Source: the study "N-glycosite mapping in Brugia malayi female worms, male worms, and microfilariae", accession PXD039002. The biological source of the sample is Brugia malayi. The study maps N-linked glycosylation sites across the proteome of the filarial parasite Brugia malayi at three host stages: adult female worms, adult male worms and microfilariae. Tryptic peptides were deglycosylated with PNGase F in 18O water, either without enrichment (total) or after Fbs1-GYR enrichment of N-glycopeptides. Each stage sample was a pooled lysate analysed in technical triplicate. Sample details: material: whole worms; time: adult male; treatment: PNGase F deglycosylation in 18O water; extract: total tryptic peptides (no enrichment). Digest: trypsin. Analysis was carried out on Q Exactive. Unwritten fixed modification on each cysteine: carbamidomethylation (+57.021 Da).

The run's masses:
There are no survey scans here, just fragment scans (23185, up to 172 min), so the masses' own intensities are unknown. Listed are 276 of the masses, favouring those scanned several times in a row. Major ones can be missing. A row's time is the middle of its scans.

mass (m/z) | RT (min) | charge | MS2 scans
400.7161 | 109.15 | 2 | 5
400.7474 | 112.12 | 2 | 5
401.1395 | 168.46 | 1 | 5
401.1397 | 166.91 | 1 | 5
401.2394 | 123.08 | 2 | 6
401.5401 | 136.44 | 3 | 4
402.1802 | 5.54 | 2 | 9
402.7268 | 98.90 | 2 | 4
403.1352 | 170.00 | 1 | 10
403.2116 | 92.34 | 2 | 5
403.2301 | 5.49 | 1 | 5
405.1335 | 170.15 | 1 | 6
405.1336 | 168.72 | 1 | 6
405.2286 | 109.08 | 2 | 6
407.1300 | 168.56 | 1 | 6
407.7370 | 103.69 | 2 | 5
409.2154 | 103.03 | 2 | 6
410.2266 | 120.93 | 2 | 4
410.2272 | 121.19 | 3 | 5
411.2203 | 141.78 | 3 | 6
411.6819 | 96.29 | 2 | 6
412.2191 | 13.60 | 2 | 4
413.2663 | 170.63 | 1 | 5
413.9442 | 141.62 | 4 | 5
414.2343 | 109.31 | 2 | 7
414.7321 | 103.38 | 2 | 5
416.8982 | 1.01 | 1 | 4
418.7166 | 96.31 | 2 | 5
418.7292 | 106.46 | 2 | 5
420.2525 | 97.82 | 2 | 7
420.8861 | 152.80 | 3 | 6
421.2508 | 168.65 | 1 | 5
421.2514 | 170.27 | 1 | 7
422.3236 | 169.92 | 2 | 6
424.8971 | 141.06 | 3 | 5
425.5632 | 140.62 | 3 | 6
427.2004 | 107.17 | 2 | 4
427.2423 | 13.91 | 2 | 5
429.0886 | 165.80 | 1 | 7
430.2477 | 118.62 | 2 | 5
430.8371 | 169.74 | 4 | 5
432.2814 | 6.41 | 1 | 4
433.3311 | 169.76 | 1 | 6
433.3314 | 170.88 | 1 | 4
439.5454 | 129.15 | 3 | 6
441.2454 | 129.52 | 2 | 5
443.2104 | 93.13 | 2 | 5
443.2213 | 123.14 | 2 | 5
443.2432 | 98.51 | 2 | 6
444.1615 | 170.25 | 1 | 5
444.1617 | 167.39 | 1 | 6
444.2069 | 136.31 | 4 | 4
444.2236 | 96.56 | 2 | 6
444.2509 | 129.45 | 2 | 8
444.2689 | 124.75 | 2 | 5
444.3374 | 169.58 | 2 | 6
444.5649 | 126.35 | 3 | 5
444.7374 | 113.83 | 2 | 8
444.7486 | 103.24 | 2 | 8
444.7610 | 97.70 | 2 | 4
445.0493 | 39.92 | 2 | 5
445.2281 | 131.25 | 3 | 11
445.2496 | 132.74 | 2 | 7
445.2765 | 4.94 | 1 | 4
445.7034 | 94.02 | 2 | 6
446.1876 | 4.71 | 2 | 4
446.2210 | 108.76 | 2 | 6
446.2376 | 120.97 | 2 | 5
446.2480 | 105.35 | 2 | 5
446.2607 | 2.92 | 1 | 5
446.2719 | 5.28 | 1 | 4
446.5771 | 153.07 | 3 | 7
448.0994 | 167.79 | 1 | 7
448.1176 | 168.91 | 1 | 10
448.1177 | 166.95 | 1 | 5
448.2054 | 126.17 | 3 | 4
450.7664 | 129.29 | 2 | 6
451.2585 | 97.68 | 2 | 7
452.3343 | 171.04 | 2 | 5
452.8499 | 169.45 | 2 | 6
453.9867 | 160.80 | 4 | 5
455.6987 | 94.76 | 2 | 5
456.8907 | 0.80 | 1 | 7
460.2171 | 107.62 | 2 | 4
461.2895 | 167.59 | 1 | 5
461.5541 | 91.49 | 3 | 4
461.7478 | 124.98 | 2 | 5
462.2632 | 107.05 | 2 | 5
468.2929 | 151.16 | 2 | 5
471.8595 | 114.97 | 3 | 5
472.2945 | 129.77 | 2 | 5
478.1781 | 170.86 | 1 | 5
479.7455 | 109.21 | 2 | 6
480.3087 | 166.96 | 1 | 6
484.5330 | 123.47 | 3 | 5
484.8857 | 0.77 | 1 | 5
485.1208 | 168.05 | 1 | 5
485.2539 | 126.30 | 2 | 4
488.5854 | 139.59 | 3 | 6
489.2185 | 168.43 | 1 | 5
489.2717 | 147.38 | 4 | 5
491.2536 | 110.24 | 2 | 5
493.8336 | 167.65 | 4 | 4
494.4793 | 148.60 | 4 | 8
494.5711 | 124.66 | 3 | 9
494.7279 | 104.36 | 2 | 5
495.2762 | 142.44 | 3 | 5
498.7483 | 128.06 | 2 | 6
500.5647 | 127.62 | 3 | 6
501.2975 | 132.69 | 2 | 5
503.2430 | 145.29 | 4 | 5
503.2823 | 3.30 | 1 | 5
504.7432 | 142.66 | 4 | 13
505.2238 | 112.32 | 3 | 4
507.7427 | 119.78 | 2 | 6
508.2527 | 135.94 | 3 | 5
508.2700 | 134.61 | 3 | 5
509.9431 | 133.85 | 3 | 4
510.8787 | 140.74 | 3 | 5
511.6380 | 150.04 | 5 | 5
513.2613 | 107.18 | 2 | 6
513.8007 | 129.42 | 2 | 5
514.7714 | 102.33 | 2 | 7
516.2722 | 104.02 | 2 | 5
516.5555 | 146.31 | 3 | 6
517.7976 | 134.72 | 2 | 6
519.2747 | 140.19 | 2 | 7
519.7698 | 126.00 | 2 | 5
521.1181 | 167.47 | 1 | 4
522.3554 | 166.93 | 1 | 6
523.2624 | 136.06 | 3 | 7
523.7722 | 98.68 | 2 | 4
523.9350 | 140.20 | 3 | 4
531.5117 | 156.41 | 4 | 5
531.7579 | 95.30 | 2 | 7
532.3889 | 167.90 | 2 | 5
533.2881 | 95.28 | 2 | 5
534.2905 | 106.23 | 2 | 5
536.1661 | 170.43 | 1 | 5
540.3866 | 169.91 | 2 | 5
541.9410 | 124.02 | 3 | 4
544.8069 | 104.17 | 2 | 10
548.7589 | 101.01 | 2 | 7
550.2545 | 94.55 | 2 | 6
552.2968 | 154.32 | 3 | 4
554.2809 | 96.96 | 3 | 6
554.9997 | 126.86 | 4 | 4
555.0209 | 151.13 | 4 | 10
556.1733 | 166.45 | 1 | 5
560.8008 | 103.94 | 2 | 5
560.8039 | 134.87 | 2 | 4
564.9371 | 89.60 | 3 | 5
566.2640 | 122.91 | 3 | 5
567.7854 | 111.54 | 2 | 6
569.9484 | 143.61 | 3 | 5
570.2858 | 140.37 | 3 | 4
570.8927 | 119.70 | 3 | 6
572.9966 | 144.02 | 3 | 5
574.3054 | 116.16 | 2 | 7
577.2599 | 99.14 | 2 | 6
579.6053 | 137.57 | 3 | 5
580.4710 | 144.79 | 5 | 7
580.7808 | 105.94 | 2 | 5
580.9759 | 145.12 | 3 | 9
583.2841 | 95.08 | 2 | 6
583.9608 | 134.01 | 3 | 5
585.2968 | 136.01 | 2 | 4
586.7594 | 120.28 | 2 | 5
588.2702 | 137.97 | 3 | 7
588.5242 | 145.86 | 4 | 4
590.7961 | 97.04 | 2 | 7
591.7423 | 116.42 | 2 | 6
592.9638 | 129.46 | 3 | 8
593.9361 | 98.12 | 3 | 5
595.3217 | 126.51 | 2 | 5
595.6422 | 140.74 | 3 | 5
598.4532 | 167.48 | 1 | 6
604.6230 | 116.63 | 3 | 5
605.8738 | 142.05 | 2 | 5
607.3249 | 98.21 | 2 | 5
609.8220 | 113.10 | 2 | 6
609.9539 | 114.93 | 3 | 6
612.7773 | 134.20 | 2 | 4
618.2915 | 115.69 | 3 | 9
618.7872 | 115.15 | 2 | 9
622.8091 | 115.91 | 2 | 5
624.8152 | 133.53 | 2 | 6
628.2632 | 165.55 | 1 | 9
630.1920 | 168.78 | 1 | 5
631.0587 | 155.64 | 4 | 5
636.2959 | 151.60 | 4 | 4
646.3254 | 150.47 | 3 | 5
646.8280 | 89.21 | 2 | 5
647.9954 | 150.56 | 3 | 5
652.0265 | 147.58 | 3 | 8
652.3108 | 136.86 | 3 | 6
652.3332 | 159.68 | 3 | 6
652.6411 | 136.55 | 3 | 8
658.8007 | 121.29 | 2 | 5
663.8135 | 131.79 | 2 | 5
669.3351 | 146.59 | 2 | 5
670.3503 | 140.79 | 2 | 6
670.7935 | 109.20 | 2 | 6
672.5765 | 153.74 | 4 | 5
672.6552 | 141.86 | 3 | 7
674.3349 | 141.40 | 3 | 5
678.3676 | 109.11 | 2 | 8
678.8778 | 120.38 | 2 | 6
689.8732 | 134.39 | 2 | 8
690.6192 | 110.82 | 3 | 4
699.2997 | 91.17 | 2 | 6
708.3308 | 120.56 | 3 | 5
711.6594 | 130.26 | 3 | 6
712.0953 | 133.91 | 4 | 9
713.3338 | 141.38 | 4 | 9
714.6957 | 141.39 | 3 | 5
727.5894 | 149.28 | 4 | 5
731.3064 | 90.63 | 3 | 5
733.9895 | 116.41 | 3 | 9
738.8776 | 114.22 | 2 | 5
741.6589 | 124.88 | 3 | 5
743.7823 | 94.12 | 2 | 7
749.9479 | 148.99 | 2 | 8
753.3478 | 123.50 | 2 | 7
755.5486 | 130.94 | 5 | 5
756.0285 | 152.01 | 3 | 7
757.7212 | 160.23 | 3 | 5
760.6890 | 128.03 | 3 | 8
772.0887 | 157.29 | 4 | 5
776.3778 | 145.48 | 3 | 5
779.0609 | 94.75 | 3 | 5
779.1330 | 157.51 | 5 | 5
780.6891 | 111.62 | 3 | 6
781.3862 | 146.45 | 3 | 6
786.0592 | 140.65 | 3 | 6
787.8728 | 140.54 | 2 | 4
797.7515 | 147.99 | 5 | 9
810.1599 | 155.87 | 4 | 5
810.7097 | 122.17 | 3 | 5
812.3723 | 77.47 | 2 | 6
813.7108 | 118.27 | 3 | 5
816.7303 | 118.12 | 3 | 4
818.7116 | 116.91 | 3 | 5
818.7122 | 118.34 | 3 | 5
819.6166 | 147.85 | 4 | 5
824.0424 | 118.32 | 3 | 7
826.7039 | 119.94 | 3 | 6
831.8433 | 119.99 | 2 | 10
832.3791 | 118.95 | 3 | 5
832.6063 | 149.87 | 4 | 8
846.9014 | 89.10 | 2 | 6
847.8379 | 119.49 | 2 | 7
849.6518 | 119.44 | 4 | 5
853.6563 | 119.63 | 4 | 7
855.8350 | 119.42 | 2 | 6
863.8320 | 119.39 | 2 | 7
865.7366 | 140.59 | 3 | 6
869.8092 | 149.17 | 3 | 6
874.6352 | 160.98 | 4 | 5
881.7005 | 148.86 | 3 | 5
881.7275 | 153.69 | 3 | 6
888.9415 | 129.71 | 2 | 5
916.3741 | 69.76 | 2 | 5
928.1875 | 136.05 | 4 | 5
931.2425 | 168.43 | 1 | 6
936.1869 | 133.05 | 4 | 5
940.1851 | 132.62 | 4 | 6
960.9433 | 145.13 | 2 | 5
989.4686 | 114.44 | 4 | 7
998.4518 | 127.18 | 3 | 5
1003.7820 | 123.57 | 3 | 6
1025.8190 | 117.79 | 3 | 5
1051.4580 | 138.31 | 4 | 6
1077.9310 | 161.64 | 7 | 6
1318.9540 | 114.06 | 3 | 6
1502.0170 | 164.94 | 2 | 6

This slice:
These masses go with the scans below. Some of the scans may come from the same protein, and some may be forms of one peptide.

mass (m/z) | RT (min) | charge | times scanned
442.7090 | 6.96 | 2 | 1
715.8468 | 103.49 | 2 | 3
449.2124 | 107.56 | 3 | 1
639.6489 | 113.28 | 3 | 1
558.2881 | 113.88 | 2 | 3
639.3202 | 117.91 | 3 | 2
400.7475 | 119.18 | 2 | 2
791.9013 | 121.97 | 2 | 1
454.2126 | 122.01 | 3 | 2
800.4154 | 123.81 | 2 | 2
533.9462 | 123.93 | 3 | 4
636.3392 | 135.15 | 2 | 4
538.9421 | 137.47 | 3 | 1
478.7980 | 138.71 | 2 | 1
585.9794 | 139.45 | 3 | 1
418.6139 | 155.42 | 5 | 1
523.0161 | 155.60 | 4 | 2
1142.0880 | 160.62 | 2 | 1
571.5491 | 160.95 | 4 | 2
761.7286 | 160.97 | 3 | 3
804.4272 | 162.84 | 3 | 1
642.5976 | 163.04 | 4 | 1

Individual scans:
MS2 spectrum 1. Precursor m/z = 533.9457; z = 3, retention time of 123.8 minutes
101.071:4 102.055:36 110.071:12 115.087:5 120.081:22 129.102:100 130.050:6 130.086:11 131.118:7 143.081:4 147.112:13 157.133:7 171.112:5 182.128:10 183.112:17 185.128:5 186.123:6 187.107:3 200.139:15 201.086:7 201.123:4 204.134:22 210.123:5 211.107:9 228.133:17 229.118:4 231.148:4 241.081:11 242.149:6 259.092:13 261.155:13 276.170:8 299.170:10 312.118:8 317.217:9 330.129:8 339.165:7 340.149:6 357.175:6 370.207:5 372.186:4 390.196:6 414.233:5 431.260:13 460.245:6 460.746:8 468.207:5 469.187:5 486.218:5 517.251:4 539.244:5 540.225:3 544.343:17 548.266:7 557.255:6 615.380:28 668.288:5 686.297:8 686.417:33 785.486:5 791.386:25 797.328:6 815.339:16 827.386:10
Peptide call: QVEEAEEVAAINLGK (confidence 0.99)
Source protein: BMA-MYO-3 (Bma-myo-3, A0A1P6BIP7)
Matched peaks: a1 (101.07); immonium E (102.06); int. AA-CO (115.09); y1-H2O (129.10); y1-NH3 (130.09); int. AA (143.08); y1 (147.11); int. AI-CO (157.13); int. VA (171.11); int. AI (185.13); y2-H2O (186.12); y2-NH3 (187.11); a2 (200.14); int. EA (201.09); int. VE-CO (201.12); y2 (204.13); b2-H2O (210.12); b2-NH3 (211.11); b2 (228.13); int. VE (229.12); int. EE-H2O (241.08); int. VAA (242.15); int. EE (259.09); int. AIN (299.17); int. EEA-H2O (312.12); y3 (317.22); int. EEA (330.13); b3-H2O (339.17); b3-NH3 (340.15); b3 (357.18); int. AAIN (370.21); y4-NH3 (414.23); y4 (431.26); b4-H2O (468.21); b4-NH3 (469.19); b4 (486.22); b5-H2O (539.24); b5-NH3 (540.23); y5 (544.34); b5 (557.26); y6 (615.38); b6-H2O (668.29); b6 (686.30); y7 (686.42); y8 (785.49); b7-H2O (797.33); b7 (815.34)
Probably mixed in: FKGSVSAEGGK, 2+, precursor 533.78. Ions: y3 (261.16); b2 (276.17); y4 (390.20); y6 (548.27); y9 (791.39)

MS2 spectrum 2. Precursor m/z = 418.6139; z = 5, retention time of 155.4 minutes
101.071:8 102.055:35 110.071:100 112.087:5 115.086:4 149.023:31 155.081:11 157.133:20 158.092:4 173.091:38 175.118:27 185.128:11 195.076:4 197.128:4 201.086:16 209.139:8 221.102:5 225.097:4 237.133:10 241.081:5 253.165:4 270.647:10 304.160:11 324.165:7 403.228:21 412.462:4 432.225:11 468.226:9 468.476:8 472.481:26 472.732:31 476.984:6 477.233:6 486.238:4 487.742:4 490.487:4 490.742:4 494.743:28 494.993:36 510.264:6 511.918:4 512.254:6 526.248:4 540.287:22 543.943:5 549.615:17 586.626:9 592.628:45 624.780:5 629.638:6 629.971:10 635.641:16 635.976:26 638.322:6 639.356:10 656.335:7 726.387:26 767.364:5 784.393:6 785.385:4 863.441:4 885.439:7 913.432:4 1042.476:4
Peptide call: LAEELRQEQEHSVHVER (confidence 0.99)
Source protein: BMA-MYO-3 (Bma-myo-3, A0A1P6BIP7)
Matched peaks: immonium Q (101.07); immonium E (102.06); immonium H (110.07); immonium R-NH3 (112.09); a2 (157.13); y1-NH3 (158.09); int. AE-CO (173.09); y1 (175.12); b2 (185.13); int. AE (201.09); int. VH-CO (209.14); int. HS (225.10); int. VH (237.13); y4 2+ (270.65); y2 (304.16); int. HSV (324.17); y3 (403.23); y7 2+ (432.23); y8-H2O 2+ (487.74); y12 3+ (511.92); y12 3+ isotope (512.25); y4 (540.29); y13 3+ (549.62); y14 3+ (592.63); y15 3+ (635.64); y15 3+ isotope (635.98); y5 (639.36); y6 (726.39); y7 (863.44)

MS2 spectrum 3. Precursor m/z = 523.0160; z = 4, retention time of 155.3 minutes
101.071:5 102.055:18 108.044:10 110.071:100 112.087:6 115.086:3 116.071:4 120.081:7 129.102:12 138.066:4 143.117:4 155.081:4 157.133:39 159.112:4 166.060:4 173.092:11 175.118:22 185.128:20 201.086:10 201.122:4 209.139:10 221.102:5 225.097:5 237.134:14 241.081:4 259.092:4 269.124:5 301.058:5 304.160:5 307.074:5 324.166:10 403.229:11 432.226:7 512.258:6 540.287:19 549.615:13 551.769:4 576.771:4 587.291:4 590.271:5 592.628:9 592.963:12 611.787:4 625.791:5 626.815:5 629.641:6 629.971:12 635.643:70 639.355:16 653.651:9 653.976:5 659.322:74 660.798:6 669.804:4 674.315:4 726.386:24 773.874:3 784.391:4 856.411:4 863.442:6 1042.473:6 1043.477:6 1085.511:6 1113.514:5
Same neutral mass as scan 2, in a different charge state and at about the same time. The peaks in common include that scan's y4, y5, y6, y7, y7 2+, y13 3+, y14 3+ and y15 3+.
Peptide call: LAEELRQEQEHSVHVER (confidence 0.99)
Source protein: BMA-MYO-3 (Bma-myo-3, A0A1P6BIP7)
Matched peaks: immonium Q (101.07); immonium E (102.06); immonium H (110.07); immonium R-NH3 (112.09); a2 (157.13); int. AE-CO (173.09); y1 (175.12); b2 (185.13); int. AE (201.09); int. VH-CO (209.14); int. HS (225.10); int. VH (237.13); int. EE-H2O (241.08); int. EE (259.09); y2 (304.16); int. HSV (324.17); y3 (403.23); y7 2+ (432.23); y4 (540.29); y13 3+ (549.62); y9-H2O 2+ (551.77); y14 3+ (592.63); y14 3+ isotope (592.96); y15 3+ (635.64); y5 (639.36); y16 3+ (659.32); y6 (726.39); y7 (863.44)

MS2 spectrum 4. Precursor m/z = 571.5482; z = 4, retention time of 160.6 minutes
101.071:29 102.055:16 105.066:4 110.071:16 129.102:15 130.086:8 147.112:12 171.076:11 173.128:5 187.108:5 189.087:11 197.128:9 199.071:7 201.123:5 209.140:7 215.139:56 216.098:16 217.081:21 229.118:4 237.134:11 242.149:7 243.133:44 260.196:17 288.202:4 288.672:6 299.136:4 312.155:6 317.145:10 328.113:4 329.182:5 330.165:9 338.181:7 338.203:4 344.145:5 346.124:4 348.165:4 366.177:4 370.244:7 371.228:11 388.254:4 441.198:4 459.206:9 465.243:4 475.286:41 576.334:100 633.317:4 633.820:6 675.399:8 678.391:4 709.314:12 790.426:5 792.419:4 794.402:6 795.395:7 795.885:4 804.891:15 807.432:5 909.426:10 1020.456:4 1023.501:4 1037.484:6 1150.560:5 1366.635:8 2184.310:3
Peptide call: LESELQTVHVELDDVTSQLK (confidence 0.99)
Source protein: BMA-MYO-3 (Bma-myo-3, A0A1P6BIP7)
Matched peaks: immonium Q (101.07); immonium E (102.06); immonium H (110.07); y1-H2O (129.10); y1-NH3 (130.09); y1 (147.11); int. TS-H2O (171.08); int. TV-CO (173.13); int. TS (189.09); int. ES-H2O (199.07); int. TV (201.12); int. VH-CO (209.14); a2 (215.14); int. SQ (216.10); int. ES (217.08); int. VE (229.12); int. VH (237.13); int. LQ (242.15); b2 (243.13); y2 (260.20); y5 2+ (288.67); int. TSQ-H2O (299.14); b3-H2O (312.16); int. TSQ (317.15); int. ESE-H2O (328.11); int. QTV (329.18); b3 (330.17); int. TVH (338.18); y6 2+ (338.20); int. LDD (344.15); int. ESE (346.12); int. HVE-H2O (348.17); int. HVE (366.18); y3-H2O (370.24); y3-NH3 (371.23); y3 (388.25); b4-H2O (441.20); b4 (459.21); int. VHVE (465.24); y4 (475.29); y5 (576.33); b11 2+ (633.32); b11 2+ isotope (633.82); y6 (675.40); y7 (790.43); y14 2+ (792.42); b14-H2O 2+ (795.89); b14 2+ (804.89)

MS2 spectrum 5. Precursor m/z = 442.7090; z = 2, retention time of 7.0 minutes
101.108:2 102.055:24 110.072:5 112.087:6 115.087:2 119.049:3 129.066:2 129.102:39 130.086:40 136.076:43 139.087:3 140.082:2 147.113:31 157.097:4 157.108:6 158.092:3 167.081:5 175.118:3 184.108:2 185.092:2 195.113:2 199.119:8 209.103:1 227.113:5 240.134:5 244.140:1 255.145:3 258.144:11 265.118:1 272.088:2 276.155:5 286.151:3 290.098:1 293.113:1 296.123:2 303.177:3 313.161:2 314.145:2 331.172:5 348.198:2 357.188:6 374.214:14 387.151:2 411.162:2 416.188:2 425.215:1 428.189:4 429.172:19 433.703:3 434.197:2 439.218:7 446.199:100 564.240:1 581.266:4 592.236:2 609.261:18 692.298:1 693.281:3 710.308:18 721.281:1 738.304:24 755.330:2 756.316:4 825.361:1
Peptide call: RSSDYEK (confidence 0.99)
Source protein: BMA-MYO-3 (Bma-myo-3, A0A1P6BIP7)
Matched peaks: immonium K (101.11); immonium E (102.06); immonium R-NH3 (112.09); y1-H2O (129.10); y1-NH3 (130.09); immonium Y (136.08); y1 (147.11); b2-NH3 (227.11); b2 (244.14); y2-H2O (258.14); int. YE-CO (265.12); int. SSD-H2O (272.09); y2 (276.16); int. SSD (290.10); int. YE (293.11); a3 (303.18); b3-H2O (313.16); b3-NH3 (314.15); b3 (331.17); b4-H2O (428.19); b4-NH3 (429.17); parent-H2O 2+ (433.70); parent-NH3 2+ (434.20); y3 (439.22); b4 (446.20); a5 (581.27); b5-NH3 (592.24); b5 (609.26); a6 (710.31); b6-NH3 (721.28); b6 (738.30)

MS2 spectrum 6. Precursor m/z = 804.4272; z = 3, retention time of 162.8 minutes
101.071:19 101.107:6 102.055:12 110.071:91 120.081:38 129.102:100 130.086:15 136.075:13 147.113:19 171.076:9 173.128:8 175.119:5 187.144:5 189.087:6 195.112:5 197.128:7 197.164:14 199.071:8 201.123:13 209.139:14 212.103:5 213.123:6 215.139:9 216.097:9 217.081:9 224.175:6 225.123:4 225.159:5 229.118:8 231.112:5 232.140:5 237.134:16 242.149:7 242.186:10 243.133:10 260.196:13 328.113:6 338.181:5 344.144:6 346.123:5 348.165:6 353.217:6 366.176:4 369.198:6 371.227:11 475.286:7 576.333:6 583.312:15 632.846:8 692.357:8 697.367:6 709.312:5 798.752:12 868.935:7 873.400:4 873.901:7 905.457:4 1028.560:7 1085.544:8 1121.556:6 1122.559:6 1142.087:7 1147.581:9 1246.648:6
Compared with scan 4, the neutral mass is about 128.10 Da heavier. Recurring here: that scan's y1, y2, y4 and y5. Moved by the same mass, divided by the ion's charge: scan 4's b2 to 371.23 (b3 here), b11 2+ to 697.37 (b12 2+ here), b14 2+ to 868.94 (b15 2+ here).
Peptide call: KLESELQTVHVELDDVTSQLK (confidence 0.99)
Source protein: BMA-MYO-3 (Bma-myo-3, A0A1P6BIP7)
Matched peaks: immonium Q (101.07); a1 (101.11); immonium E (102.06); immonium H (110.07); y1-H2O (129.10); y1-NH3 (130.09); y1 (147.11); int. TS-H2O (171.08); int. TV-CO (173.13); int. TS (189.09); int. ES-H2O (199.07); int. TV (201.12); int. VH-CO (209.14); int. LE-CO (215.14); int. SQ (216.10); int. ES (217.08); b2-H2O (224.18); int. LE-H2O (225.12); b2-NH3 (225.16); int. VE (229.12); int. VH (237.13); int. LQ (242.15); b2 (242.19); int. LE (243.13); y2 (260.20); int. ESE-H2O (328.11); int. TVH (338.18); int. LDD (344.14); int. ESE (346.12); int. HVE-H2O (348.17); b3-H2O (353.22); int. HVE (366.18); b3 (371.23); y4 (475.29); y5 (576.33); b10 2+ (583.31); b11 2+ (632.85); y12 2+ (692.36); b12 2+ (697.37); parent-NH3 3+ (798.75); b15 2+ (868.94); y8 (905.46); b9 (1028.56); y19 2+ (1085.54); y20 2+ (1142.09); y10 (1147.58); y11 (1246.65)

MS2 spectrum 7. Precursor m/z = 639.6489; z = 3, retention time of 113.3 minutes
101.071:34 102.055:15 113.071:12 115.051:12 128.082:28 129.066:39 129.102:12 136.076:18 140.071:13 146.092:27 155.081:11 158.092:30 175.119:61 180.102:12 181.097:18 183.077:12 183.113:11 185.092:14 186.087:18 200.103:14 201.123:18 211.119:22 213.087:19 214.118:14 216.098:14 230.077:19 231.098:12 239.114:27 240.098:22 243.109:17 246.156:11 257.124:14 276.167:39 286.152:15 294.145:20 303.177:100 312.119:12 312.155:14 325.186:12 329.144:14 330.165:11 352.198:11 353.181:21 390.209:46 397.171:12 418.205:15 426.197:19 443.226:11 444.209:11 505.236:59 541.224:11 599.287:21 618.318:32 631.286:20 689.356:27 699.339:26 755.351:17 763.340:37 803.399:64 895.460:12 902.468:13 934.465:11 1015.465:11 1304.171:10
Peptide call: ETVNDLTNQVNAIN[Deamidated]NTR (confidence 0.90) or ETVNDLTNQVNAINN[Deamidated]TR (confidence 0.10)
The peaks do not settle the modification site.
Source protein: BMA-MYO-3 (Bma-myo-3, A0A1P6BIP7)
Matched peaks for the leading candidate: immonium Q (101.07); a1 (102.06); y1-NH3 (158.09); y1 (175.12); b2-H2O (213.09); b2 (231.10); y2 (276.17); b3-H2O (312.16); int. VND (329.14); b3 (330.17); y3 (390.21); b4-H2O (426.20); y8-NH3 2+ (443.23); b4 (444.21); y4 (505.24); b5-H2O (541.22); y5 (618.32); y6 (689.36); b7-H2O (755.35); y7 (803.40); y8 (902.47); b9 (1015.47)

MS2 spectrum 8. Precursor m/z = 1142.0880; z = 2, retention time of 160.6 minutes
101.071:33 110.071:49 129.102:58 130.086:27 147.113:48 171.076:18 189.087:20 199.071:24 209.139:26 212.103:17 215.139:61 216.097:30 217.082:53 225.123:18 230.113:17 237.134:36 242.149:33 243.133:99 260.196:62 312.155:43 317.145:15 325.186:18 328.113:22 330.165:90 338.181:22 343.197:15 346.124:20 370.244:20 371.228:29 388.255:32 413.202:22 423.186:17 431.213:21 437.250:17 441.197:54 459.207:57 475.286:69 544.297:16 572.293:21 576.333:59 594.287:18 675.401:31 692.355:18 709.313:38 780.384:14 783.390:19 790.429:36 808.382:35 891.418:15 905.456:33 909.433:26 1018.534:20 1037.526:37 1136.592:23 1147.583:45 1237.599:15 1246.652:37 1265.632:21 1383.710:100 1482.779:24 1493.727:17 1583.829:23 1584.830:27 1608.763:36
The same neutral mass as scan 4, at another charge and at about the same time. Recurring here: scan 4's b4, y1, y2, y3, y4, y5, y6 and y7.
Peptide call: LESELQTVHVELDDVTSQLK (confidence 0.99)
Source protein: BMA-MYO-3 (Bma-myo-3, A0A1P6BIP7)
Matched peaks: immonium Q (101.07); immonium H (110.07); y1-H2O (129.10); y1-NH3 (130.09); y1 (147.11); int. TS-H2O (171.08); int. TS (189.09); int. ES-H2O (199.07); int. VH-CO (209.14); int. QT-H2O (212.10); a2 (215.14); int. SQ (216.10); int. ES (217.08); b2-H2O (225.12); int. QT (230.11); int. VH (237.13); int. LQ (242.15); b2 (243.13); y2 (260.20); b3-H2O (312.16); int. TSQ (317.15); int. LQT-H2O (325.19); int. ESE-H2O (328.11); b3 (330.17); int. TVH (338.18); int. LQT (343.20); int. ESE (346.12); y3-H2O (370.24); y3-NH3 (371.23); y3 (388.26); a4 (431.21); int. TVHV (437.25); b4-H2O (441.20); b4 (459.21); y4 (475.29); a5 (544.30); b5 (572.29); y5 (576.33); y6 (675.40); y12 2+ (692.36); b7-H2O (783.39); y7 (790.43); y8 (905.46); y9 (1018.53); b9 (1037.53); b10 (1136.59); y10 (1147.58); y11 (1246.65); b11 (1265.63); y12 (1383.71); y13 (1482.78); y14 (1583.83); y14 isotope (1584.83); b14 (1608.76)

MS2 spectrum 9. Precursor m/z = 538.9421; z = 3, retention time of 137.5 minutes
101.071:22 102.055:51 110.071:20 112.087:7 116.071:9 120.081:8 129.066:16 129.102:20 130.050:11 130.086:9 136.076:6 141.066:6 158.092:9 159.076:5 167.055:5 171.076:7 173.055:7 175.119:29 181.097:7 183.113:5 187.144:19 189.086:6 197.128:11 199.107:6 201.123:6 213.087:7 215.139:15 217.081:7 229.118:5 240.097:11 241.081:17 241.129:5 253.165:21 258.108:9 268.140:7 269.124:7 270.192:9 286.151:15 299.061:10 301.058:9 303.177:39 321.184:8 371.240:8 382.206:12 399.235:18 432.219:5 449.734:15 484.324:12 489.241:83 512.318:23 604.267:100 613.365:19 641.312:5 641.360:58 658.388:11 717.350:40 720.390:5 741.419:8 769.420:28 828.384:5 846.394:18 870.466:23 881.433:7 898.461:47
Peptide call: IRELEQELDGEQR (confidence 0.99)
Source protein: BMA-MYO-3 (Bma-myo-3, A0A1P6BIP7)
Matched peaks: immonium Q (101.07); immonium E (102.06); immonium R-NH3 (112.09); y1-NH3 (158.09); int. DG (173.06); y1 (175.12); int. LD-CO (201.12); int. LD (229.12); int. EQ-H2O (240.10); b2-NH3 (253.17); int. EQ (258.11); b2 (270.19); y2-NH3 (286.15); y2 (303.18); b5 2+ (321.18); a3 (371.24); b3-NH3 (382.21); b3 (399.24); y3 (432.22); b7 2+ (449.73); a4 (484.32); y4 (489.24); b4 (512.32); y5 (604.27); a5 (613.37); b5 (641.36); y6 (717.35); a6 (741.42); b6 (769.42); y7-H2O (828.38); y7 (846.39); a7 (870.47); b7-NH3 (881.43); b7 (898.46)

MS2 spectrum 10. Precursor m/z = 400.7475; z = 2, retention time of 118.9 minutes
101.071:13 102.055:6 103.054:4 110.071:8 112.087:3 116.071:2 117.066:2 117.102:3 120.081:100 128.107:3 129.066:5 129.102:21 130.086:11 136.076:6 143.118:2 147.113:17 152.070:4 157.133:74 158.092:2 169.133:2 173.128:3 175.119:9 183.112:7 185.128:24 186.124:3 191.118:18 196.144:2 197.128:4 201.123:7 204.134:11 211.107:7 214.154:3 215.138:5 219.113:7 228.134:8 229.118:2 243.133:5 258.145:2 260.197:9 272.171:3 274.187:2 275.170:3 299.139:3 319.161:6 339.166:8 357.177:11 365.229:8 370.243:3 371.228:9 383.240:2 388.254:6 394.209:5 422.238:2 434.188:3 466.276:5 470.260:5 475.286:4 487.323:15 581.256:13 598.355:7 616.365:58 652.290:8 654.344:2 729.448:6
Peptide call: ALEVQIK (confidence 0.99)
Source protein: BMA-MYO-3 (Bma-myo-3, A0A1P6BIP7)
Matched peaks: immonium Q (101.07); immonium E (102.06); y1-H2O (129.10); y1-NH3 (130.09); y1 (147.11); a2 (157.13); b2 (185.13); y2 (260.20); int. EVQ-H2O (339.17); int. EVQ (357.18); y6 2+ (365.23); y3-H2O (370.24); y3-NH3 (371.23); y3 (388.25); int. LEVQ (470.26); y4 (487.32); y5-H2O (598.36); y5 (616.37); y6 (729.45)

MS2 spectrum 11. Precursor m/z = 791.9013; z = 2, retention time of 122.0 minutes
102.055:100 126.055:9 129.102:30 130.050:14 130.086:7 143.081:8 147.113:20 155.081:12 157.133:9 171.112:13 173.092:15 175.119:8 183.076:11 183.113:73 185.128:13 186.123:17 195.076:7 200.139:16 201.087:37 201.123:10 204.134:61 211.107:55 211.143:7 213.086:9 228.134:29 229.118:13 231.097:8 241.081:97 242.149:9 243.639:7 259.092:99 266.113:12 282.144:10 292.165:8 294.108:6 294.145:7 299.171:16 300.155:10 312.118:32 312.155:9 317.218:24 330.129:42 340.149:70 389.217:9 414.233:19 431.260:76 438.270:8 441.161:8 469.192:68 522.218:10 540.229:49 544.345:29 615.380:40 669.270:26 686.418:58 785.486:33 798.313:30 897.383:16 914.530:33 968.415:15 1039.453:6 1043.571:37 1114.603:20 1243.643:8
Against scan 1, the neutral mass is about 17.03 Da lighter. Recurring here: scan 1's y1, y2, y3, y4, y5, y6, y7 and y8. Moved by the same mass: scan 1's b2 to 211.11, b3 to 340.15, b4 to 469.19, b5 to 540.23, b6 to 669.27.
Peptide call: [Gln->pyro-Glu]-QVEEAEEVAAINLGK (confidence 0.99)
Source protein: BMA-MYO-3 (Bma-myo-3, A0A1P6BIP7)
Matched peaks: immonium E (102.06); y1-H2O (129.10); y1-NH3 (130.09); int. AA (143.08); y1 (147.11); int. AI-CO (157.13); int. VA (171.11); int. EA-CO (173.09); int. EA-H2O (183.08); a2 (183.11); int. AI (185.13); y2-H2O (186.12); int. IN-CO (200.14); int. EA (201.09); int. VE-CO (201.12); y2 (204.13); b2 (211.11); int. IN (228.13); int. VE (229.12); int. EE-CO (231.10); int. EE-H2O (241.08); int. VAA (242.15); int. EE (259.09); int. EVA-H2O (282.14); int. AIN (299.17); int. EVA (300.16); int. EEA-H2O (312.12); a3 (312.16); y3 (317.22); int. EEA (330.13); b3 (340.15); y4-NH3 (414.23); y4 (431.26); b4 (469.19); b5-H2O (522.22); b5 (540.23); y5 (544.35); y6 (615.38); b6 (669.27); y7 (686.42); y8 (785.49); b7 (798.31); b8 (897.38); y9 (914.53); b9 (968.42); b10 (1039.45); y10 (1043.57); y11 (1114.60); y12 (1243.64)

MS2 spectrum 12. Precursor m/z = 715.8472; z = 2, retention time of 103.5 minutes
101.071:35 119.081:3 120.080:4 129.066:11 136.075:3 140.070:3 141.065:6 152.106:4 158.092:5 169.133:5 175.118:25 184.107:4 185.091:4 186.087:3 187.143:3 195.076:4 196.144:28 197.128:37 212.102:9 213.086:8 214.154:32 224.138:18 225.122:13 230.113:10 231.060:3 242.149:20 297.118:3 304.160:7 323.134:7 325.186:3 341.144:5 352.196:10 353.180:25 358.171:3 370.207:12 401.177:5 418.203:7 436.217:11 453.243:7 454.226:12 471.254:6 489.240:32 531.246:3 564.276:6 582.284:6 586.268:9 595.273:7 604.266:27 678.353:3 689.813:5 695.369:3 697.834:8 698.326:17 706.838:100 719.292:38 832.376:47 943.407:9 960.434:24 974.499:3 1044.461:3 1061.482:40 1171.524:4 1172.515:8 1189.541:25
Peptide call: QLQTQLDDANER (confidence 0.99)
Source protein: BMA-MYO-3 (Bma-myo-3, A0A1P6BIP7)
Matched peaks: a1 (101.07); y1-NH3 (158.09); y1 (175.12); int. AN (186.09); int. QT-H2O (212.10); a2 (214.15); b2-H2O (224.14); b2-NH3 (225.12); int. QT (230.11); int. DD (231.06); b2 (242.15); y2 (304.16); b3-H2O (352.20); b3-NH3 (353.18); int. QTQ (358.17); b3 (370.21); y3-NH3 (401.18); y3 (418.20); b4-H2O (453.24); b4-NH3 (454.23); b4 (471.25); y4 (489.24); y9 2+ (531.25); b5-NH3 (582.28); y10 2+ (595.27); y5 (604.27); b6-NH3 (695.37); parent-H2O 2+ (706.84); y6 (719.29); y7 (832.38); y8-NH3 (943.41); y8 (960.43); y9-NH3 (1044.46); y9 (1061.48); y10-H2O (1171.52); y10-NH3 (1172.52); y10 (1189.54)

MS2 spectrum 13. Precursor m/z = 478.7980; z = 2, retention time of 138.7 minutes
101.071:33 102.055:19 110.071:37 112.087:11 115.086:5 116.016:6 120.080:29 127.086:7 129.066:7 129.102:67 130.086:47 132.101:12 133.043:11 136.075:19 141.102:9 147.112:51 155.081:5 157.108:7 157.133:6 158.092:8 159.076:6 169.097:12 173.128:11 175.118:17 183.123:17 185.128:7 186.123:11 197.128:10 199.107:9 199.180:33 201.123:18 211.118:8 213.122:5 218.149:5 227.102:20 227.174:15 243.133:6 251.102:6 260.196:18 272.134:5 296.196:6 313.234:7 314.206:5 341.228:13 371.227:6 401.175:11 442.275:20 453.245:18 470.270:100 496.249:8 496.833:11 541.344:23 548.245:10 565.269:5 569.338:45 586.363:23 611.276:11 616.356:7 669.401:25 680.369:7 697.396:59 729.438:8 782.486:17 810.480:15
Compared with scan 10, the neutral mass is about 156.10 Da heavier. Shared peaks include that scan's y1 and y2. Shifted by that mass: that scan's b2 to 341.23 (b3 here).
Peptide call: RALEVQIK (confidence 0.99)
Source protein: BMA-MYO-3 (Bma-myo-3, A0A1P6BIP7)
Matched peaks: immonium Q (101.07); immonium E (102.06); immonium R-NH3 (112.09); y1-H2O (129.10); y1-NH3 (130.09); y1 (147.11); b2-NH3 (211.12); y2 (260.20); a3 (313.23); b3 (341.23); y3-NH3 (371.23); a4 (442.28); b4-NH3 (453.25); b4 (470.27); a5 (541.34); b5 (569.34); a6 (669.40); b6-NH3 (680.37); b6 (697.40); a7 (782.49); b7 (810.48)

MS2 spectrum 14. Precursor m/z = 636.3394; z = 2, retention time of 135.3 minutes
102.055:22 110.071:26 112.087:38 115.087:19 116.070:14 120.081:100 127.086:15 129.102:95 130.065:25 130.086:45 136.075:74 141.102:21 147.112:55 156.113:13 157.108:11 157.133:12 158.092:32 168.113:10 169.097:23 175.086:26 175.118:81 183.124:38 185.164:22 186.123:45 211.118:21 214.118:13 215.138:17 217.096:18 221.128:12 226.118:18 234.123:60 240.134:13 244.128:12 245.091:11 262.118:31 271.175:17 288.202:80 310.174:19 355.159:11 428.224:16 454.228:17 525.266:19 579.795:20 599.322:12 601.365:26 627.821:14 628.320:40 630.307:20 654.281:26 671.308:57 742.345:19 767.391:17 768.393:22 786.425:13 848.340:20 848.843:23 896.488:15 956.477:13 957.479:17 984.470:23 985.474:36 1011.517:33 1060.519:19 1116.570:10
Peptide call: RAAEQDAIELR (confidence 0.99)
Source protein: BMA-MYO-3 (Bma-myo-3, A0A1P6BIP7)
Matched peaks: immonium E (102.06); immonium R-NH3 (112.09); y1-H2O (157.11); y1-NH3 (158.09); y1 (175.12); b2-NH3 (211.12); y2-NH3 (271.18); y2 (288.20); b4 (428.22); y5 (601.37); parent-NH3 2+ (627.82); b6-NH3 (654.28); b6 (671.31); b7 (742.35); a9 (956.48); b9 (984.47)

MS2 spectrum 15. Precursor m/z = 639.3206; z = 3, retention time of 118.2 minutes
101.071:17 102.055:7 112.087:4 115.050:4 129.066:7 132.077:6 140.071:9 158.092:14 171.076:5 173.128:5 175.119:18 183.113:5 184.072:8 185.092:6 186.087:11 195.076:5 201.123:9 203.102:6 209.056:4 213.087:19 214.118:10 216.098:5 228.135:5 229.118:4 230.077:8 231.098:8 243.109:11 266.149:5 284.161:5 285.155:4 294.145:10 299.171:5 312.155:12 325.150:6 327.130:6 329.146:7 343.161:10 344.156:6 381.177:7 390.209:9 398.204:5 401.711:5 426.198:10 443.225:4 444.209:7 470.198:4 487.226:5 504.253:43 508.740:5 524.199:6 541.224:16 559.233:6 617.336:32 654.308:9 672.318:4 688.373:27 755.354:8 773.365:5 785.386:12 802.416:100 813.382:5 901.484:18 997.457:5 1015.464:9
Compared with scan 7, this peptide measures about 0.98 Da lighter. The peaks in common include that scan's b2, b4, b9, y1 and y3. Moved by the same mass: that scan's y4 to 504.25, y5 to 617.34, y6 to 688.37, y7 to 802.42, y8 to 901.48.
Peptide call: ETVNDLTNQVNAINNTR (confidence 0.99)
Source protein: BMA-MYO-3 (Bma-myo-3, A0A1P6BIP7)
Matched peaks: immonium Q (101.07); a1 (102.06); immonium R-NH3 (112.09); y1-NH3 (158.09); int. TV-CO (173.13); y1 (175.12); int. TV-H2O (183.11); int. NA (186.09); int. TV (201.12); a2 (203.10); b2-H2O (213.09); int. VN (214.12); int. TN (216.10); int. QV (228.14); int. DL (229.12); int. ND (230.08); b2 (231.10); int. NQ (243.11); int. VNA (285.16); int. NAI (299.17); b3-H2O (312.16); int. VND (329.15); int. NDL (343.16); int. TNQ (344.16); y3 (390.21); y7 2+ (401.71); b4-H2O (426.20); int. TNQV (443.23); b4 (444.21); y4-NH3 (487.23); y4 (504.25); b5-H2O (541.22); b5 (559.23); y5 (617.34); b6-H2O (654.31); b6 (672.32); y6 (688.37); b7-H2O (755.35); b7 (773.37); y7-NH3 (785.39); y7 (802.42); y8 (901.48); b9-H2O (997.46); b9 (1015.46)

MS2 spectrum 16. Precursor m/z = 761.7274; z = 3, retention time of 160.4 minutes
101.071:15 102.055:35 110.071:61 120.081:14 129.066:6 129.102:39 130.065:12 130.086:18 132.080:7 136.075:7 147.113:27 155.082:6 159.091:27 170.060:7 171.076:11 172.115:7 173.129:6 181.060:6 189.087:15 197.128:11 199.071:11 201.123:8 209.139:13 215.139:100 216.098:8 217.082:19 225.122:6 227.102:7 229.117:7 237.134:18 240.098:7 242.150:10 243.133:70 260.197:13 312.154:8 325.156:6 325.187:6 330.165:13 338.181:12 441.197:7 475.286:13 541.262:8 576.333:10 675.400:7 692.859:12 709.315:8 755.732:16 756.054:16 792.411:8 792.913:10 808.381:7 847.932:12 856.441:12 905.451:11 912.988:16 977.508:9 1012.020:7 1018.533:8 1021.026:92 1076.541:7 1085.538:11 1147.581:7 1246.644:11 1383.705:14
The same neutral mass as scan 8, in a different charge state and at about the same time. Shared peaks include that scan's y4, y5, y6, y8, y9, y10, y11 and y12.
Peptide call: LESELQTVHVELDDVTSQLK (confidence 0.99)
Source protein: BMA-MYO-3 (Bma-myo-3, A0A1P6BIP7)
Matched peaks: immonium Q (101.07); immonium E (102.06); immonium H (110.07); y1-H2O (129.10); y1-NH3 (130.09); y1 (147.11); int. TS-H2O (171.08); int. TV-CO (173.13); int. TS (189.09); int. ES-H2O (199.07); int. TV (201.12); int. VH-CO (209.14); a2 (215.14); int. SQ (216.10); int. ES (217.08); b2-H2O (225.12); int. VE (229.12); int. VH (237.13); int. LQ (242.15); b2 (243.13); y2 (260.20); b3-H2O (312.15); b3 (330.17); int. TVH (338.18); b4-H2O (441.20); y4 (475.29); y5 (576.33); y6 (675.40); parent-H2O 3+ (755.73); parent-NH3 3+ (756.05); y14 2+ (792.41); y14 2+ isotope (792.91); y15-NH3 2+ (847.93); y15 2+ (856.44); y8 (905.45); y16 2+ (912.99); y17 2+ (977.51); y18-H2O 2+ (1012.02); y9 (1018.53); y18 2+ (1021.03); y19-H2O 2+ (1076.54); y19 2+ (1085.54); y10 (1147.58); y11 (1246.64); y12 (1383.71)

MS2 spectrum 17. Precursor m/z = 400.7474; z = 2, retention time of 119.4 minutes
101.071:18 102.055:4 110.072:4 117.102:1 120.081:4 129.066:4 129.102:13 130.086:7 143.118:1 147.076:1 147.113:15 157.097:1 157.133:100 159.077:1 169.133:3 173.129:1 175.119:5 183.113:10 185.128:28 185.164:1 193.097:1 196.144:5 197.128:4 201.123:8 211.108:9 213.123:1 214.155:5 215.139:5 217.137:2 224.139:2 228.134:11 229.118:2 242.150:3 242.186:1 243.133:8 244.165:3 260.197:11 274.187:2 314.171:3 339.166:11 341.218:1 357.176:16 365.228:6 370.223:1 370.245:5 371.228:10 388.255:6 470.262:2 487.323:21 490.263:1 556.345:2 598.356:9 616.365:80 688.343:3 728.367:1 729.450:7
The same precursor as scan 10. Shared peaks include that scan's b2, y1, y2, y3, y4, y5, y6 and y6 2+.
Peptide call: ALEVQIK (confidence 0.99)
Source protein: BMA-MYO-3 (Bma-myo-3, A0A1P6BIP7)
Matched peaks: immonium Q (101.07); immonium E (102.06); y1-H2O (129.10); y1-NH3 (130.09); y1 (147.11); a2 (157.13); b2 (185.13); int. EV-CO (201.12); int. EV-H2O (211.11); int. QI-CO (214.16); int. LE-CO (215.14); int. VQ (228.13); int. EV (229.12); int. QI (242.15); y2-H2O (242.19); int. LE (243.13); y4 2+ (244.17); y2 (260.20); b3 (314.17); int. EVQ-H2O (339.17); int. VQI (341.22); int. EVQ (357.18); y6 2+ (365.23); y3-H2O (370.25); y3-NH3 (371.23); y3 (388.26); int. LEVQ (470.26); y4 (487.32); y5-H2O (598.36); y5 (616.37); y6 (729.45)

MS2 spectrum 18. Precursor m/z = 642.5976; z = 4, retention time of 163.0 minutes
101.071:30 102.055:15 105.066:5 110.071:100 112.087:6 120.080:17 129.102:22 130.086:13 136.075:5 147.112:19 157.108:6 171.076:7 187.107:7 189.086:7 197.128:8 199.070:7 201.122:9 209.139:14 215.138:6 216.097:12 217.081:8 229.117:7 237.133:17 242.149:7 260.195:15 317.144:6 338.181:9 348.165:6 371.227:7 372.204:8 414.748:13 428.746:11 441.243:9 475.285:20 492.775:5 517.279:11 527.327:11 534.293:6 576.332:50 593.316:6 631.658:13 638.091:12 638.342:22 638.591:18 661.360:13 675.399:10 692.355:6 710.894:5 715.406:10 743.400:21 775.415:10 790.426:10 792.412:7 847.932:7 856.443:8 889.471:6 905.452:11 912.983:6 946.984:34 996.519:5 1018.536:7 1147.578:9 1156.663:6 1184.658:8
Against scan 6, this peptide measures about 156.10 Da heavier. Recurring here: scan 6's y1, y2, y4, y5, y8, y10 and y12 2+. Moved by the same mass, divided by the ion's charge: scan 6's b3 to 527.33 (b4 here), b9 to 1184.66 (b10 here), b10 2+ to 661.36 (b11 2+ here), b11 2+ to 710.89 (b12 2+ here), b12 2+ to 775.42 (b13 2+ here).
Peptide call: RKLESELQTVHVELDDVTSQLK (confidence 0.99)
Source protein: BMA-MYO-3 (Bma-myo-3, A0A1P6BIP7)
Matched peaks: immonium Q (101.07); immonium E (102.06); immonium H (110.07); immonium R-NH3 (112.09); y1-H2O (129.10); y1-NH3 (130.09); y1 (147.11); int. TS-H2O (171.08); int. TS (189.09); int. ES-H2O (199.07); int. TV (201.12); int. VH-CO (209.14); int. SQ (216.10); int. ES (217.08); int. VE (229.12); int. VH (237.13); int. LQ (242.15); y2 (260.20); int. TSQ (317.14); int. TVH (338.18); y3-NH3 (371.23); b6 2+ (372.20); b7 2+ (428.75); b11 3+ (441.24); y4 (475.29); b8 2+ (492.78); b13 3+ (517.28); b4 (527.33); b9-H2O 2+ (534.29); y5 (576.33); b15 3+ (593.32); b16 3+ (631.66); parent-H2O 4+ (638.09); parent-NH3 4+ (638.34); parent-NH3 4+ isotope (638.59); b11 2+ (661.36); y6 (675.40); y12 2+ (692.36); b12 2+ (710.89); a6 (715.41); b6 (743.40); b13 2+ (775.42); y7 (790.43); y14 2+ (792.41); y15-NH3 2+ (847.93); y15 2+ (856.44); b15 2+ (889.47); y8 (905.45); y16 2+ (912.98); b16 2+ (946.98); b17 2+ (996.52); y9 (1018.54); y10 (1147.58); a10 (1156.66); b10 (1184.66)

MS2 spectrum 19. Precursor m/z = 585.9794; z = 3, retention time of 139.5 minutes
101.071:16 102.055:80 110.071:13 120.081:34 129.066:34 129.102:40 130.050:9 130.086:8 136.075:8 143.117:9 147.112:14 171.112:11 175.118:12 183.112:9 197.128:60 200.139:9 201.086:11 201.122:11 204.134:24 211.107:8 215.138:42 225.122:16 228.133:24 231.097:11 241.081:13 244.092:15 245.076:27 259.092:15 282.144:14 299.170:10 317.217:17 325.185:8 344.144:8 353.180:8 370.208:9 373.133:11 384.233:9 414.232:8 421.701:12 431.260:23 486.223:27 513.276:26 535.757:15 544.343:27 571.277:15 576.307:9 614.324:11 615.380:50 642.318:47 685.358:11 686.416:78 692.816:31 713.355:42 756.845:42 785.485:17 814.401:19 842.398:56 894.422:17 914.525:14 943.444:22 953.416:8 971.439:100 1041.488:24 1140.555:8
Against scan 1, the neutral mass is about 156.10 Da heavier. Shared peaks include scan 1's y1, y2, y3, y4, y5, y6, y7 and y8. Moved by the same mass: scan 1's b2 to 384.23 (b3 here), b3 to 513.28 (b4 here), b4 to 642.32 (b5 here), b5 to 713.36 (b6 here), b6 to 842.40 (b7 here).
Peptide call: RQVEEAEEVAAINLGK (confidence 0.99)
Source protein: BMA-MYO-3 (Bma-myo-3, A0A1P6BIP7)
Matched peaks: immonium Q (101.07); immonium E (102.06); y1-H2O (129.10); y1-NH3 (130.09); int. VA-CO (143.12); y1 (147.11); int. VA (171.11); int. QV-CO (200.14); int. EA (201.09); y2 (204.13); int. QV (228.13); int. EE-CO (231.10); int. EE-H2O (241.08); int. EE (259.09); int. AIN (299.17); y3 (317.22); int. AAIN (370.21); b3 (384.23); y4-NH3 (414.23); b7 2+ (421.70); y4 (431.26); b8 2+ (486.22); b4 (513.28); b9 2+ (535.76); y5 (544.34); b10 2+ (571.28); a5 (614.32); y6 (615.38); b5 (642.32); a6 (685.36); y7 (686.42); b6 (713.36); y8 (785.49); a7 (814.40); b7 (842.40); y9 (914.53); a8 (943.44); b8 (971.44)

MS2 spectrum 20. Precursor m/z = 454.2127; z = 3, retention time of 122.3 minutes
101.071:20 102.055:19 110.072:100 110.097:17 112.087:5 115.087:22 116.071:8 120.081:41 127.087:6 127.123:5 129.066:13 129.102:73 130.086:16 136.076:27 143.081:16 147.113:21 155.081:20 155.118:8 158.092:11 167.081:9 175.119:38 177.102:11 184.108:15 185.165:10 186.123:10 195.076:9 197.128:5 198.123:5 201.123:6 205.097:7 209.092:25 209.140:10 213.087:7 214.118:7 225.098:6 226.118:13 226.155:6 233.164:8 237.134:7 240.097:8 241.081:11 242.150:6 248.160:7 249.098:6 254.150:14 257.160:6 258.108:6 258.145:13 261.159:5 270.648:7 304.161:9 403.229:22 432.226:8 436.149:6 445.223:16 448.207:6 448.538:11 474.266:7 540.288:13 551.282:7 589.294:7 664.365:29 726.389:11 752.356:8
Compared with scan 2, the neutral mass is about 728.42 Da lighter. Shared peaks include that scan's y1, y2, y3, y4, y4 2+, y6 and y7 2+.
Peptide call: [Gln->pyro-Glu]-QEQEHSVHVER (confidence 0.99)
Source protein: BMA-MYO-3 (Bma-myo-3, A0A1P6BIP7)
Matched peaks: immonium Q (101.07); immonium E (102.06); immonium H (110.07); immonium R-NH3 (112.09); y1-NH3 (158.09); y1 (175.12); a2 (213.09); b2 (241.08); y4 2+ (270.65); y2 (304.16); y3 (403.23); y7 2+ (432.23); parent-H2O 3+ (448.21); parent-NH3 3+ (448.54); y4 (540.29); y6 (726.39)

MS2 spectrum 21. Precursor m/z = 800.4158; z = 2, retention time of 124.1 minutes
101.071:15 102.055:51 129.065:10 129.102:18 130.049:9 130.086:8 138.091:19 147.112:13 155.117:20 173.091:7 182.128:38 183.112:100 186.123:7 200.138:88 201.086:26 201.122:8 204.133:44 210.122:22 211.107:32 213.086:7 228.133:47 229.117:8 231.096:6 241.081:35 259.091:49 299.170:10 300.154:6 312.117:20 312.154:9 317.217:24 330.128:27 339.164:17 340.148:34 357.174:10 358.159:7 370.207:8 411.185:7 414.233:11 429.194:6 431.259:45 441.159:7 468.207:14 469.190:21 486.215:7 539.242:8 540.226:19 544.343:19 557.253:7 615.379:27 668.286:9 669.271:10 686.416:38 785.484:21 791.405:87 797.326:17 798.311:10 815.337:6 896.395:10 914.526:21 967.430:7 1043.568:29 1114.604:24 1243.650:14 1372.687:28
The same neutral mass as scan 1, in a different charge state and at about the same time. The peaks in common include scan 1's y1, y2, y3, y4, y5, y6, y7 and y8.
Peptide call: QVEEAEEVAAINLGK (confidence 0.99)
Source protein: BMA-MYO-3 (Bma-myo-3, A0A1P6BIP7)
Matched peaks: a1 (101.07); immonium E (102.06); y1-H2O (129.10); y1-NH3 (130.09); y1 (147.11); int. EA-CO (173.09); y2-H2O (186.12); a2 (200.14); int. EA (201.09); int. VE-CO (201.12); y2 (204.13); b2-H2O (210.12); b2-NH3 (211.11); b2 (228.13); int. VE (229.12); int. EE-CO (231.10); int. EE-H2O (241.08); int. EE (259.09); int. AIN (299.17); int. EVA (300.15); int. EEA-H2O (312.12); y3 (317.22); int. EEA (330.13); b3-H2O (339.16); b3-NH3 (340.15); b3 (357.17); int. VEE (358.16); int. AAIN (370.21); y4-NH3 (414.23); int. VEEA (429.19); y4 (431.26); b4-H2O (468.21); b4-NH3 (469.19); b4 (486.22); b5-H2O (539.24); b5-NH3 (540.23); y5 (544.34); b5 (557.25); y6 (615.38); b6-H2O (668.29); b6-NH3 (669.27); y7 (686.42); y8 (785.48); parent-H2O 2+ (791.41); b7-H2O (797.33); b7-NH3 (798.31); b7 (815.34); b8-H2O (896.40); y9 (914.53); b9-H2O (967.43); y10 (1043.57); y11 (1114.60); y12 (1243.65); y13 (1372.69)

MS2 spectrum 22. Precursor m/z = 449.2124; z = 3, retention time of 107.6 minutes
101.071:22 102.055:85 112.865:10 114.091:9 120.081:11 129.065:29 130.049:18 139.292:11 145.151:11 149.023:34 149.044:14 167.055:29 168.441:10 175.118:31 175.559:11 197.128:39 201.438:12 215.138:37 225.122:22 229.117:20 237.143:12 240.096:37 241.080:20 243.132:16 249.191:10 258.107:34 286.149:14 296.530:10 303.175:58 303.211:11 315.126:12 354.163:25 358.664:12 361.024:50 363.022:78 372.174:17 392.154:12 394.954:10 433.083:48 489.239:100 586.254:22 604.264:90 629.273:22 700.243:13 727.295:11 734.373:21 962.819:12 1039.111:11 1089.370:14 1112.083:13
Compared with scan 9, this peptide measures about 269.19 Da lighter. Shared peaks include scan 9's y1, y2, y4 and y5. Moved by the same mass: that scan's b4 to 243.13 (b2 here), b5 to 372.17 (b3 here), b7 to 629.27 (b5 here).
Peptide call: ELEQELDGEQR (confidence 0.99)
Source protein: BMA-MYO-3 (Bma-myo-3, A0A1P6BIP7)
Matched peaks: immonium Q (101.07); a1 (102.06); y1 (175.12); a2 (215.14); b2-H2O (225.12); int. LD (229.12); int. EQ-H2O (240.10); b2 (243.13); int. EQ (258.11); y2-NH3 (286.15); y2 (303.18); int. GEQ (315.13); b3-H2O (354.16); b3 (372.17); y4 (489.24); y5-H2O (586.25); y5 (604.26); b5 (629.27)

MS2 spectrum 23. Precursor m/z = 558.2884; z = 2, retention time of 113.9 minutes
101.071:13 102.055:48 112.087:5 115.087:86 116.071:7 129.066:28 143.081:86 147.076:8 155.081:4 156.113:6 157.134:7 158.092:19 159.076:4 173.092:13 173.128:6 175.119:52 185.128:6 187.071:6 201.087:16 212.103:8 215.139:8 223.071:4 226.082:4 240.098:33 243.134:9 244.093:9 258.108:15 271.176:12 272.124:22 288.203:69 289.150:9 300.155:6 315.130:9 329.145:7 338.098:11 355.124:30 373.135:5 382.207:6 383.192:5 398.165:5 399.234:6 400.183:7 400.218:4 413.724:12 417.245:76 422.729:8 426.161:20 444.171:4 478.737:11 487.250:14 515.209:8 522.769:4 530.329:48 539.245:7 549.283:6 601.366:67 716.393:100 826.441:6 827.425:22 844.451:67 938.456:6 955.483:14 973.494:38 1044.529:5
Compared with scan 14, the neutral mass is about 156.10 Da lighter. The peaks in common include scan 14's y1, y2 and y5. Moved by the same mass: that scan's b4 to 272.12 (b3 here), b6 to 515.21 (b5 here).
Peptide call: AAEQDAIELR (confidence 0.99)
Source protein: BMA-MYO-3 (Bma-myo-3, A0A1P6BIP7)
Matched peaks: immonium Q (101.07); immonium E (102.06); immonium R-NH3 (112.09); a2 (115.09); b2 (143.08); int. AI-CO (157.13); y1-NH3 (158.09); int. DA-CO (159.08); int. AE-CO (173.09); y1 (175.12); int. AI (185.13); int. DA (187.07); int. AE (201.09); int. IE-CO (215.14); int. EQ-H2O (240.10); int. IE (243.13); int. QD (244.09); int. EQ (258.11); y2-NH3 (271.18); b3 (272.12); y2 (288.20); int. DAI (300.16); int. QDA (315.13); int. AEQ (329.15); int. EQD-H2O (355.12); int. EQD (373.14); y3-H2O (399.23); b4 (400.18); y3-NH3 (400.22); y7-H2O 2+ (413.72); y3 (417.25); y7 2+ (422.73); int. AEQD (444.17); y8-NH3 2+ (478.74); y8 2+ (487.25); b5 (515.21); y9 2+ (522.77); y4 (530.33); parent-H2O 2+ (549.28); y5 (601.37); y6 (716.39); y7-H2O (826.44); y7-NH3 (827.43); y7 (844.45); y8-H2O (955.48); y8 (973.49); y9 (1044.53)

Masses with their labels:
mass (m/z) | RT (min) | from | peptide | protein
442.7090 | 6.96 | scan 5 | RSSDYEK | Bma-myo-3
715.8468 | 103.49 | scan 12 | QLQTQLDDANER | Bma-myo-3
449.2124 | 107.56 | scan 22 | ELEQELDGEQR | Bma-myo-3
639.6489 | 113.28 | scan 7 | ETVNDLTNQVNAIN[Deamidated]NTR (site uncertain) | Bma-myo-3
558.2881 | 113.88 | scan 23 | AAEQDAIELR | Bma-myo-3
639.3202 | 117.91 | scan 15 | ETVNDLTNQVNAINNTR | Bma-myo-3
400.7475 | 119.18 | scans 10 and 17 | ALEVQIK | Bma-myo-3
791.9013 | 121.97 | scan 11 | [Gln->pyro-Glu]-QVEEAEEVAAINLGK | Bma-myo-3
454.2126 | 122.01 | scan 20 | [Gln->pyro-Glu]-QEQEHSVHVER | Bma-myo-3
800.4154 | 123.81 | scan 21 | QVEEAEEVAAINLGK | Bma-myo-3
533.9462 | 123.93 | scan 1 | QVEEAEEVAAINLGK | Bma-myo-3
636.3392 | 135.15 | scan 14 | RAAEQDAIELR | Bma-myo-3
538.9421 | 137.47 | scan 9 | IRELEQELDGEQR | Bma-myo-3
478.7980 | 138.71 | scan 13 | RALEVQIK | Bma-myo-3
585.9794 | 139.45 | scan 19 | RQVEEAEEVAAINLGK | Bma-myo-3
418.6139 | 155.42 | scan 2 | LAEELRQEQEHSVHVER | Bma-myo-3
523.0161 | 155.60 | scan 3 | LAEELRQEQEHSVHVER | Bma-myo-3
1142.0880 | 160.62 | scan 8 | LESELQTVHVELDDVTSQLK | Bma-myo-3
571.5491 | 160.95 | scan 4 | LESELQTVHVELDDVTSQLK | Bma-myo-3
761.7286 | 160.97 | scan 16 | LESELQTVHVELDDVTSQLK | Bma-myo-3
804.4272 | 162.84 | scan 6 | KLESELQTVHVELDDVTSQLK | Bma-myo-3
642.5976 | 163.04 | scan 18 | RKLESELQTVHVELDDVTSQLK | Bma-myo-3

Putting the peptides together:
- Scans 1, 2, 3, 4, 5, 6, 7, 8, 9, 10, 11, 12, 13, 14, 15, 16, 17, 18, 19, 20, 21, 22 and 23: 16 peptides of BMA-MYO-3 (Bma-myo-3, A0A1P6BIP7). These scans cover residues 1714-1763, 1779-1795, 1798-1805, 1833-1852, 1894-1909 and 1912-1923 of its 1965 residues.